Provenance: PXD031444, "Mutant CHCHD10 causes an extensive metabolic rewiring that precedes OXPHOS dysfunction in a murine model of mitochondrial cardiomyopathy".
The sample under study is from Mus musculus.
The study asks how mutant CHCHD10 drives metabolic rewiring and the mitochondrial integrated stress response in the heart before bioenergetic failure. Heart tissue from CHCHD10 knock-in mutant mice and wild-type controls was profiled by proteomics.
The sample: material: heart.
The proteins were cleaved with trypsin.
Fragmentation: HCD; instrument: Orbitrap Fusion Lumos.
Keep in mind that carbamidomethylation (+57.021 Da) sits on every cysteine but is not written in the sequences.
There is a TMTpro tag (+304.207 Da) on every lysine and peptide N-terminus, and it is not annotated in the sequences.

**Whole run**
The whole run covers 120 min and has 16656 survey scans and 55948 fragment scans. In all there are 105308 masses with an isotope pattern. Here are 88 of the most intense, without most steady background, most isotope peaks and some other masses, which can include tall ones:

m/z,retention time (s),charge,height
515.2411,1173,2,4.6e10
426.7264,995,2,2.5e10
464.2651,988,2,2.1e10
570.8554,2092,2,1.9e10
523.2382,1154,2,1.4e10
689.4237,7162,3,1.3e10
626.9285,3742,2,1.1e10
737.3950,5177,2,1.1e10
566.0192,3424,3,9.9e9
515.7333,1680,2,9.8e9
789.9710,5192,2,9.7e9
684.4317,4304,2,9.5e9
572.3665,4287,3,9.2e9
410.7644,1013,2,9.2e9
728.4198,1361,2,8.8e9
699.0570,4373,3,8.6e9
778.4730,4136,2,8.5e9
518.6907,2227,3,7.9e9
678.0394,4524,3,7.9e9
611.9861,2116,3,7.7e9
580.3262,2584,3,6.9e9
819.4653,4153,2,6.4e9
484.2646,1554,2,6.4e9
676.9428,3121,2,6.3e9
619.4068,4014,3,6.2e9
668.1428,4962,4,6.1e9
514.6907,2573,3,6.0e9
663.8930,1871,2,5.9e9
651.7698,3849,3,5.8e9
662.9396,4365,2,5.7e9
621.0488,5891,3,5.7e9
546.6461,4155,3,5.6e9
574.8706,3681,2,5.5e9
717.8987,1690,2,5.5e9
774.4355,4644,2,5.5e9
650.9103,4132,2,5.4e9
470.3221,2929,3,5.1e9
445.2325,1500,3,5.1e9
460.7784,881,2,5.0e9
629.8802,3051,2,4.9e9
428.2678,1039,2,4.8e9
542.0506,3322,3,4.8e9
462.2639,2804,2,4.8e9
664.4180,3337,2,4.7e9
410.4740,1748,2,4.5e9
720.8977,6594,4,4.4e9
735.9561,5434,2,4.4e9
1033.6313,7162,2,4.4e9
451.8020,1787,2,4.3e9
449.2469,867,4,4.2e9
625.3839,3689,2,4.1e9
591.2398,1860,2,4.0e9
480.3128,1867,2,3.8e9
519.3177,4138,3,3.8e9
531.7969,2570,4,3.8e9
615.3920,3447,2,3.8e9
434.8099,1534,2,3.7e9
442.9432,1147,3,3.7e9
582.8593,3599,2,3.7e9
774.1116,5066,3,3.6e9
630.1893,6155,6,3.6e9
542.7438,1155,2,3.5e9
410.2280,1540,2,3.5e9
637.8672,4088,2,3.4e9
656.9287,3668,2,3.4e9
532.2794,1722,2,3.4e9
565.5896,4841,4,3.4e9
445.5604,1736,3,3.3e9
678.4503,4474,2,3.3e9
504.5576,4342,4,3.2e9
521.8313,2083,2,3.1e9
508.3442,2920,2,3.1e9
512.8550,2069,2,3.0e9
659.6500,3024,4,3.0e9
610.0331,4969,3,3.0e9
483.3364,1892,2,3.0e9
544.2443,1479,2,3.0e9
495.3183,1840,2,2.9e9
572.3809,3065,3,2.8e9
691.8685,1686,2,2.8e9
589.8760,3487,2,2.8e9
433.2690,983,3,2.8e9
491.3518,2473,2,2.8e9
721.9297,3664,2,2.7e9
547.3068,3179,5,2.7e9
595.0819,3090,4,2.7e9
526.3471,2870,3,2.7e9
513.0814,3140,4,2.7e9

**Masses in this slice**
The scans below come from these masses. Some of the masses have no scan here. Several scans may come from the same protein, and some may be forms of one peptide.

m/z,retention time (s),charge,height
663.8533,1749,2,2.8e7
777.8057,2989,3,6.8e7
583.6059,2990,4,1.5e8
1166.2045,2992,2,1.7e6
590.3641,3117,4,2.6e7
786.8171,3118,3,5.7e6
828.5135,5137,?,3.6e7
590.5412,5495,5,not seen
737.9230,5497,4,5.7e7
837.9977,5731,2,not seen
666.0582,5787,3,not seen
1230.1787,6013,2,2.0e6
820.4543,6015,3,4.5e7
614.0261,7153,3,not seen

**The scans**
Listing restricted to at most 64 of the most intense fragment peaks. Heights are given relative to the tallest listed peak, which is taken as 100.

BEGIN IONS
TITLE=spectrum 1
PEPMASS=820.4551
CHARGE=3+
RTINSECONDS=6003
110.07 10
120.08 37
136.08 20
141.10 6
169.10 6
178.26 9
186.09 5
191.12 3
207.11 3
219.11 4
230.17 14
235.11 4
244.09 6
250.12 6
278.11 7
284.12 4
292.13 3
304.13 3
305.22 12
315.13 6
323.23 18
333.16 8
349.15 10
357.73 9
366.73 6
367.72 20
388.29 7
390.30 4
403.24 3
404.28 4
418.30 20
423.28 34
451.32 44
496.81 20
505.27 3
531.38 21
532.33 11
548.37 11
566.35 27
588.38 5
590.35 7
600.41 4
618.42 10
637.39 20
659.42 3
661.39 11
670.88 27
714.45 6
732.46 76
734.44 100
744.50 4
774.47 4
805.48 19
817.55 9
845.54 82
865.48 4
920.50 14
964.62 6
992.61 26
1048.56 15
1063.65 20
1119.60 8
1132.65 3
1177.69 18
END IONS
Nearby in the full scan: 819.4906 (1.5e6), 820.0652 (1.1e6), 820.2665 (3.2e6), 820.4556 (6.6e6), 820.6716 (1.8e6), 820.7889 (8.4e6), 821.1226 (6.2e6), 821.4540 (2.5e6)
Candidates, best first: {"LLSNLFANYAGADAPADK": "99%"}
Protein: Myosin-7 (Myh7, Q91Z83)
Annotation: 120.08 = imm F; 136.08 = imm Y; 141.10 = internal AP-CO; 169.10 = internal AP; 186.09 = internal AN; 191.12 = internal FA-CO; 207.11 = internal YA-CO; 219.11 = internal FA; 235.11 = internal YA; 244.09 = internal GAD; 250.12 = internal NY-CO; 278.11 = internal NY; 284.12 = internal DAP; 292.13 = internal YAG; 305.22 = tag ion; 315.13 = internal AGAD; 333.16 = internal FAN; 349.15 = internal ANY; 367.72 = y4²⁺; 390.30 = a1; 403.24 = y5²⁺; 418.30 = b1; 451.32 = y1; 531.38 = b2; 566.35 = y2; 600.41 = b3-H2O; 618.42 = b3; 637.39 = y3; 714.45 = b4-H2O; 732.46 = b4; 734.44 = y4; 805.48 = y5; 817.55 = a5; 845.54 = b5; 920.50 = y6; 964.62 = a6; 992.61 = b6; 1048.56 = y8; 1063.65 = b7; 1119.60 = y9; 1177.69 = b8

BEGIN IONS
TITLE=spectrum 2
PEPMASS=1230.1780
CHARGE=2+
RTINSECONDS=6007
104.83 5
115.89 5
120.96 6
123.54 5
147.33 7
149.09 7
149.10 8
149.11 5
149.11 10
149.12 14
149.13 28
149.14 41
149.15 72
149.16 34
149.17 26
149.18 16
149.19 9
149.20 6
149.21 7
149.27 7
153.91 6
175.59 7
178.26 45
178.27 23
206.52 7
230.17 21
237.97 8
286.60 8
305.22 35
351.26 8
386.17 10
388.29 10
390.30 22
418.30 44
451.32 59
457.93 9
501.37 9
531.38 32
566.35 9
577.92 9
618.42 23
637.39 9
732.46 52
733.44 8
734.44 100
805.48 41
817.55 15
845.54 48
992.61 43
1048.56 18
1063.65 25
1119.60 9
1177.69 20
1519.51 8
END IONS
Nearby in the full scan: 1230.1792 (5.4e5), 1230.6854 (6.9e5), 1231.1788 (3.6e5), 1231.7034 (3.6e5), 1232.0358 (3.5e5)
The same neutral mass as scan 1, at another charge and at about the same time. Recurring here: that scan's b8, y1, y2, y3, y4, y5, y8 and y9.
Candidates, best first: {"LLSNLFANYAGADAPADK": "99%"}
Protein: Myosin-7 (Myh7, Q91Z83)
Annotation: 305.22 = tag ion; 390.30 = a1; 418.30 = b1; 451.32 = y1; 531.38 = b2; 566.35 = y2; 618.42 = b3; 637.39 = y3; 732.46 = b4; 734.44 = y4; 805.48 = y5; 817.55 = a5; 845.54 = b5; 992.61 = b6; 1048.56 = y8; 1063.65 = b7; 1119.60 = y9; 1177.69 = b8

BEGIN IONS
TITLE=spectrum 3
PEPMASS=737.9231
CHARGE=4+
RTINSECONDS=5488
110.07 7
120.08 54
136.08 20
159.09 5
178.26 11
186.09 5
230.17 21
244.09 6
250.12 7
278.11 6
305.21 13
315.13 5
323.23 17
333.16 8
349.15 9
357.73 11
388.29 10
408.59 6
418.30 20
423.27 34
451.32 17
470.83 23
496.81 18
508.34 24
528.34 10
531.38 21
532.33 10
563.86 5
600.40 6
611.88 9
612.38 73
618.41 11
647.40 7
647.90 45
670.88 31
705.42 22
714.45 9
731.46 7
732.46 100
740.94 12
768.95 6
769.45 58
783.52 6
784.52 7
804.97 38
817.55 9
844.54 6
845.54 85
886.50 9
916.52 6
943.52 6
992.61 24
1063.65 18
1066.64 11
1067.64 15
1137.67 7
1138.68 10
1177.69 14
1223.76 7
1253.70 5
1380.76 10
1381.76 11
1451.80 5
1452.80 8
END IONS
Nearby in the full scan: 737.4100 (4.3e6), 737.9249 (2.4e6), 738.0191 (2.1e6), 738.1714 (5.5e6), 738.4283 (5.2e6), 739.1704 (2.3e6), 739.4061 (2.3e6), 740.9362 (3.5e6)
Against scan 1, this peptide measures about 489.32 Da heavier. The peaks in common include that scan's b2, b3, b4, b5, b6, b7, b8 and y1. Shifted by that mass, divided by the ion's charge: scan 1's y4 to 1223.76 (y6 here), y4²⁺ to 612.38 (y6²⁺ here), y5²⁺ to 647.90 (y7²⁺ here).
Candidates, best first: {"LLSNLFANYAGADAPADKGK": "99%"}
Protein: Myosin-7 (Myh7, Q91Z83)
Annotation: 120.08 = imm F; 136.08 = imm Y; 186.09 = internal AN; 244.09 = internal GAD; 250.12 = internal NY-CO; 278.11 = internal NY; 305.21 = tag ion; 315.13 = internal AGAD; 333.16 = internal FAN; 349.15 = internal ANY; 408.59 = y6³⁺; 418.30 = b1; 451.32 = y1; 470.83 = y3²⁺; 508.34 = y2; 528.34 = y4²⁺; 531.38 = b2; 563.86 = y5²⁺; 600.40 = b3-H2O; 612.38 = y6²⁺; 618.41 = b3; 647.90 = y7²⁺; 705.42 = y8²⁺; 714.45 = b4-H2O; 732.46 = b4; 740.94 = y9²⁺; 769.45 = y10²⁺; 804.97 = y11²⁺; 817.55 = a5; 845.54 = b5; 886.50 = y12²⁺; 943.52 = y13²⁺; 992.61 = b6; 1063.65 = b7; 1177.69 = b8; 1223.76 = y6; 1451.80 = b11-NH3; 1452.80 = b11-NH3+i

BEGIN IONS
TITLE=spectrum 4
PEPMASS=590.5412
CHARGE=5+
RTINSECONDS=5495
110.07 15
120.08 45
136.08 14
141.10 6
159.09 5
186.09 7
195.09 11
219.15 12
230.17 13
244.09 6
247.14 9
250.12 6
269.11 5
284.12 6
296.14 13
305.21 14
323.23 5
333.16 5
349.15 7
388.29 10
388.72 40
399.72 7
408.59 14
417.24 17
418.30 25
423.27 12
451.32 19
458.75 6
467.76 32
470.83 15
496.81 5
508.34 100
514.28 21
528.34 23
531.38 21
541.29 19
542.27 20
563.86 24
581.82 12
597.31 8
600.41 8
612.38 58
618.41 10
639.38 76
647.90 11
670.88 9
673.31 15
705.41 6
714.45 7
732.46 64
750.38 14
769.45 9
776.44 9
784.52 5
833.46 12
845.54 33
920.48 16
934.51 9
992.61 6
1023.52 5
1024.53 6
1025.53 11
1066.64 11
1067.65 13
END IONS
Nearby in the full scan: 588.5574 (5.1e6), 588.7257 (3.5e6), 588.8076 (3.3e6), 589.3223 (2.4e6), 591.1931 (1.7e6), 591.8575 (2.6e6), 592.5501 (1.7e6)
The same neutral mass as scan 3, at another charge and at about the same time. The peaks in common include that scan's y3²⁺, y4²⁺, y5²⁺, y6²⁺, y6³⁺, y7²⁺, y8²⁺ and y10²⁺.
Candidates, best first: {"LLSNLFANYAGADAPADKGK": "99%"}
Protein: Myosin-7 (Myh7, Q91Z83)
Annotation: 120.08 = imm F; 136.08 = imm Y; 186.09 = internal AN; 244.09 = internal GAD; 284.12 = internal DAP; 305.21 = tag ion; 333.16 = internal FAN; 349.15 = internal ANY; 408.59 = y6³⁺; 418.30 = b1; 451.32 = y1; 470.83 = y3²⁺; 508.34 = y2; 528.34 = y4²⁺; 531.38 = b2; 563.86 = y5²⁺; 600.41 = b3-H2O; 612.38 = y6²⁺; 618.41 = b3; 647.90 = y7²⁺; 705.41 = y8²⁺; 714.45 = b4-H2O; 732.46 = b4; 769.45 = y10²⁺; 845.54 = b5; 934.51 = y13-H2O²⁺; 992.61 = b6

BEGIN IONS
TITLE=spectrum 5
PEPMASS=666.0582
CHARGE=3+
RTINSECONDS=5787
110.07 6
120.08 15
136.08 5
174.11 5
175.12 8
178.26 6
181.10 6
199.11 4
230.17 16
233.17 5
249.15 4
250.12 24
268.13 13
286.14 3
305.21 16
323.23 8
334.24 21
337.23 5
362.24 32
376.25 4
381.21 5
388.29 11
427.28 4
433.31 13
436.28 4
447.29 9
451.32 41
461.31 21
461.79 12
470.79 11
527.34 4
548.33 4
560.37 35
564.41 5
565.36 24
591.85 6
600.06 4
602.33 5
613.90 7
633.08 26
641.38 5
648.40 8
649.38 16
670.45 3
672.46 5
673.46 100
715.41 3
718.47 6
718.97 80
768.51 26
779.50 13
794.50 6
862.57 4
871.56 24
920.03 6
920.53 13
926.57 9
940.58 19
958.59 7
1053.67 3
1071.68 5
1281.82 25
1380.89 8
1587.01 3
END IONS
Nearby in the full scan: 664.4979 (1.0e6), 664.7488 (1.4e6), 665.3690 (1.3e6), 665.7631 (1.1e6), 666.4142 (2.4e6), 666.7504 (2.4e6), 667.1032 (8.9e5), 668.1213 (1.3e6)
Candidates, best first: {"RVIQYFAVIAAIGDR": "85%", "something else": "15%"}
Protein: Myosin-7 (Myh7, Q91Z83)
Annotation: 120.08 = imm F; 136.08 = imm Y; 175.12 = y1; 286.14 = internal IGD; 305.21 = tag ion; 337.23 = b3²⁺; 560.37 = b2; 591.85 = b7²⁺; 602.33 = y6; 641.38 = b8²⁺; 673.46 = b3; 715.41 = y7

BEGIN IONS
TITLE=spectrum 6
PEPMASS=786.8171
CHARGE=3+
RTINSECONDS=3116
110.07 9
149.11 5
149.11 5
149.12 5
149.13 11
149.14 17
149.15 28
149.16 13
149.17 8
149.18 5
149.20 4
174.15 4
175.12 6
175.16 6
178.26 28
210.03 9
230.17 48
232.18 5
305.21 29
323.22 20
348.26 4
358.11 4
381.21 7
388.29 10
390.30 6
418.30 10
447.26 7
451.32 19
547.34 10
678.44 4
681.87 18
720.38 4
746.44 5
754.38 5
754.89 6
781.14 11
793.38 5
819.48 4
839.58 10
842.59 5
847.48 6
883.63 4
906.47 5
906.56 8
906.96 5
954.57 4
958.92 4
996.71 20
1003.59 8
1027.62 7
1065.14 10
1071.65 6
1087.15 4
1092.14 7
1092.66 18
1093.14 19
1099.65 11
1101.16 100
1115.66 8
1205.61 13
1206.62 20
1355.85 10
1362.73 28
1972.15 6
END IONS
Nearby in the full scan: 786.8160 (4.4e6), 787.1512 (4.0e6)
Candidates, best first: {"LEAQTRPFDLKK": "99%"}
Protein: Myosin-7 (Myh7, Q91Z83)
Annotation: 305.21 = tag ion; 390.30 = a1; 418.30 = b1; 451.32 = y1; 547.34 = b2; 678.44 = y6²⁺; 681.87 = b9²⁺; 746.44 = b4; 781.14 = precursor-NH3³⁺; 847.48 = b5; 883.63 = y2; 906.56 = y10²⁺; 954.57 = b11²⁺; 996.71 = y3; 1003.59 = b6; 1355.85 = y6; 1362.73 = b9

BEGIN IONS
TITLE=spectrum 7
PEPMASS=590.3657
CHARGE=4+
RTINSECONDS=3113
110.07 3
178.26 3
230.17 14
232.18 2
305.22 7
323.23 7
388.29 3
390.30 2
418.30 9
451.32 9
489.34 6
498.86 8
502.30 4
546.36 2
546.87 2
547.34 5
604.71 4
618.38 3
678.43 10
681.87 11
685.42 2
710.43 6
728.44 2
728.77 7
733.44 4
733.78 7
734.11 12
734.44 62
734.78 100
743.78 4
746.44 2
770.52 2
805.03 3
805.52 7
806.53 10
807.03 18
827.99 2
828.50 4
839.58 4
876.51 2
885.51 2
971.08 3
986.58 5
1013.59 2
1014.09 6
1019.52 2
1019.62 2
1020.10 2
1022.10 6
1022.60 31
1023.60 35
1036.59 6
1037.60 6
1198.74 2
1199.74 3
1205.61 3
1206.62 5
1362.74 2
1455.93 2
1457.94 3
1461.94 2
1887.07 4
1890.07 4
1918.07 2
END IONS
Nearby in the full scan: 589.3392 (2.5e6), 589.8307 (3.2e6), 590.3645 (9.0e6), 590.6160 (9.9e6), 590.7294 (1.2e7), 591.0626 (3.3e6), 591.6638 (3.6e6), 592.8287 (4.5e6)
Same neutral mass as scan 6, at another charge and at about the same time. Recurring here: scan 6's b1, b2, b4, b9, b9²⁺, y1 and y6²⁺.
Candidates, best first: {"LEAQTRPFDLKK": "99%"}
Protein: Myosin-7 (Myh7, Q91Z83)
Annotation: 305.22 = tag ion; 390.30 = a1; 418.30 = b1; 451.32 = y1; 498.86 = y3²⁺; 502.30 = b6²⁺; 547.34 = b2; 604.71 = y10³⁺; 618.38 = b3; 678.43 = y6²⁺; 681.87 = b9²⁺; 746.44 = b4; 971.08 = y11²⁺; 1362.74 = b9

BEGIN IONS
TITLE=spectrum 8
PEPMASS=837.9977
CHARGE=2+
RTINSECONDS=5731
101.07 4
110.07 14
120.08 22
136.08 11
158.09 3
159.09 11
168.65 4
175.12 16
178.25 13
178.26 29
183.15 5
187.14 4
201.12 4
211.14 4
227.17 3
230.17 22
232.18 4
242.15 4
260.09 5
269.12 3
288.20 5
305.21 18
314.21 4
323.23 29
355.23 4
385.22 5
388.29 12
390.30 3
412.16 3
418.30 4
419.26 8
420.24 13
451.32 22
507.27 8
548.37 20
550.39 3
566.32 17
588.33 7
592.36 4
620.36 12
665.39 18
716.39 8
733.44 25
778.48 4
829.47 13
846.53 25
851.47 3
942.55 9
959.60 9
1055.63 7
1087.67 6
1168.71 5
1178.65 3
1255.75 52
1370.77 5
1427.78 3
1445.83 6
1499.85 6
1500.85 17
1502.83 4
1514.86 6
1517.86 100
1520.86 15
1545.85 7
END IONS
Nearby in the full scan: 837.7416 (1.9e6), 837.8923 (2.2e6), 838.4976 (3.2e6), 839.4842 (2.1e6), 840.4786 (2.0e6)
Candidates, best first: {"DSLLIIQWNIR": "99%"}
Protein: Myosin-7 (Myh7, Q91Z83)
Annotation: 101.07 = imm Q; 158.09 = y1-NH3; 159.09 = imm W; 175.12 = y1; 288.20 = y2; 305.21 = tag ion; 314.21 = internal SLL; 355.23 = internal IIQ; 385.22 = y3-NH3; 420.24 = b1; 507.27 = b2; 588.33 = y4; 592.36 = a3; 620.36 = b3; 716.39 = y5; 733.44 = b4; 829.47 = y6; 846.53 = b5; 942.55 = y7; 959.60 = b6; 1055.63 = y8; 1087.67 = b7; 1168.71 = y9; 1255.75 = y10; 1370.77 = b9-NH3

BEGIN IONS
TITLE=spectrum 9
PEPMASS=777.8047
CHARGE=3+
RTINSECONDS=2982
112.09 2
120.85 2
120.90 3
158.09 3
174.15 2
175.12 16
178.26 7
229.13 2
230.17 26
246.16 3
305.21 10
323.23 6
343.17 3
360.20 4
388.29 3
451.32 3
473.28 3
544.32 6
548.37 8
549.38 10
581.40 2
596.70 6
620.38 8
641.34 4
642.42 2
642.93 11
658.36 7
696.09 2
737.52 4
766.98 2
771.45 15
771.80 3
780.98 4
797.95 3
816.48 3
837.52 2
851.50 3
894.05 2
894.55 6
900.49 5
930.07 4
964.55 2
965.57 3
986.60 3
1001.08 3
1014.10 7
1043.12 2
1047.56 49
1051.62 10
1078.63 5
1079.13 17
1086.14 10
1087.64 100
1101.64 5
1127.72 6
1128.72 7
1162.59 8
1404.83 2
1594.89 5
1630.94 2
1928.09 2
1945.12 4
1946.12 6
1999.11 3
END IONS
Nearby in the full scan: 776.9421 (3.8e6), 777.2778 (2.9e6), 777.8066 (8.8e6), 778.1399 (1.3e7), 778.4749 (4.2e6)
Candidates, best first: {"KKDFELNALNAR": "99%"}
Protein: Myosin-7 (Myh7, Q91Z83)
Annotation: 112.09 = imm R-NH3; 158.09 = y1-NH3; 175.12 = y1; 229.13 = y2-NH3; 246.16 = y2; 305.21 = tag ion; 343.17 = y3-NH3; 360.20 = y3; 473.28 = y4; 544.32 = y5; 641.34 = y6-NH3; 642.93 = b3²⁺; 658.36 = y6; 737.52 = b1; 771.45 = y7; 771.80 = precursor-H2O³⁺; 780.98 = b5²⁺; 797.95 = y11²⁺; 894.55 = b7²⁺; 900.49 = y8; 930.07 = b8²⁺; 986.60 = b9²⁺; 1047.56 = y9; 1162.59 = y10; 1594.89 = y11

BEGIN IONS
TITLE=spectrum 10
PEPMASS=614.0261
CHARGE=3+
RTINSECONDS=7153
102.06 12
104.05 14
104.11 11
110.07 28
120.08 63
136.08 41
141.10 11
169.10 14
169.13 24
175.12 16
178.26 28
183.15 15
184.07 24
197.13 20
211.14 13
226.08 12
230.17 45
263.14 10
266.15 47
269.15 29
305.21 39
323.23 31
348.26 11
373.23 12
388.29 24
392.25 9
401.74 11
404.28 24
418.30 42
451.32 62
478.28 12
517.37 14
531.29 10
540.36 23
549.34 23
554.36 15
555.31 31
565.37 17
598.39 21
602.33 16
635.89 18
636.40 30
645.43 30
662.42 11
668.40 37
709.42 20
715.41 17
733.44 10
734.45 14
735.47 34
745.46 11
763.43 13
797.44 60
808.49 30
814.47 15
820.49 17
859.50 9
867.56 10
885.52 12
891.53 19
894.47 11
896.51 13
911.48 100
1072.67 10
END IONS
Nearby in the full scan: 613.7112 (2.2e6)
Against scan 5, the neutral mass is about 156.10 Da lighter. Recurring here: that scan's y1, y6 and y7. Shifted by that mass: that scan's b2 to 404.28 (b1 here), b3 to 517.37 (b2 here).
Candidates, best first: {"VIQYFAVIAAIGDR": "99%"}
Protein: Myosin-7 (Myh7, Q91Z83)
Annotation: 120.08 = imm F; 136.08 = imm Y; 175.12 = y1; 266.15 = y5²⁺; 305.21 = tag ion; 404.28 = b1; 517.37 = b2; 531.29 = y5; 602.33 = y6; 645.43 = b3; 715.41 = y7; 808.49 = b4; 814.47 = y8; 885.52 = y9

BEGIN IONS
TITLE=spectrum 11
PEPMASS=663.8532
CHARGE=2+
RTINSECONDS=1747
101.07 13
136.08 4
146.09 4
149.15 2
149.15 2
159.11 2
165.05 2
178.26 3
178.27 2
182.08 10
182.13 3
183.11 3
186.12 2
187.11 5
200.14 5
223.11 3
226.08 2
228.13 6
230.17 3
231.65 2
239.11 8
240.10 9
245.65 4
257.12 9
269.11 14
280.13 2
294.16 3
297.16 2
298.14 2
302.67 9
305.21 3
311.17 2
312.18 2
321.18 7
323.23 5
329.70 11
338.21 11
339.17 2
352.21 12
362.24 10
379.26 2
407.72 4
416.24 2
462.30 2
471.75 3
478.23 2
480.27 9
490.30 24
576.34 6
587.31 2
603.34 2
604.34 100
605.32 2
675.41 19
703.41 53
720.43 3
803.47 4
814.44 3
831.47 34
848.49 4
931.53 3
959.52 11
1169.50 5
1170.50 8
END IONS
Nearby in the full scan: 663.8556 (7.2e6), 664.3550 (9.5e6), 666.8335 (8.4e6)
Candidates, best first: {"GQNVQQVSY": "99%"}
Protein: Myosin-7 (Myh7, Q91Z83)
Annotation: 101.07 = imm Q; 136.08 = imm Y; 159.11 = internal VS-CO; 182.08 = y1; 187.11 = internal VS; 200.14 = internal VQ-CO; 228.13 = internal VQ; 257.12 = internal QQ; 269.11 = y2; 305.21 = tag ion; 362.24 = b1; 462.30 = a2; 478.23 = y4-H2O; 490.30 = b2; 576.34 = a3; 587.31 = b3-NH3; 604.34 = b3; 675.41 = a4; 703.41 = b4; 803.47 = a5; 814.44 = b5-NH3; 831.47 = b5; 931.53 = a6; 959.52 = b6

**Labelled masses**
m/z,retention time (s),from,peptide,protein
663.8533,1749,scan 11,GQNVQQVSY,Myh7
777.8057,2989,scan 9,KKDFELNALNAR,Myh7
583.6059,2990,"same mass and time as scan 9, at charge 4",KKDFELNALNAR,Myh7
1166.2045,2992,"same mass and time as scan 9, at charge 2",KKDFELNALNAR,Myh7
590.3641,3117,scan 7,LEAQTRPFDLKK,Myh7
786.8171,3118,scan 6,LEAQTRPFDLKK,Myh7
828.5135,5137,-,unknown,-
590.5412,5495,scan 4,LLSNLFANYAGADAPADKGK,Myh7
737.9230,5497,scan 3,LLSNLFANYAGADAPADKGK,Myh7
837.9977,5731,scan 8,DSLLIIQWNIR,Myh7
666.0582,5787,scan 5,RVIQYFAVIAAIGDR,Myh7
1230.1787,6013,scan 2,LLSNLFANYAGADAPADK,Myh7
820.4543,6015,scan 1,LLSNLFANYAGADAPADK,Myh7
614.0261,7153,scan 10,VIQYFAVIAAIGDR,Myh7

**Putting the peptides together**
- Scans 1, 2, 3, 4, 5, 6, 7, 8, 9, 10 and 11: 8 peptides of Myosin-7 (Myh7, Q91Z83). These scans cover residues 24-35, 190-204, 414-422, 616-635, 809-819 and 1082-1093 of its 1935 residues.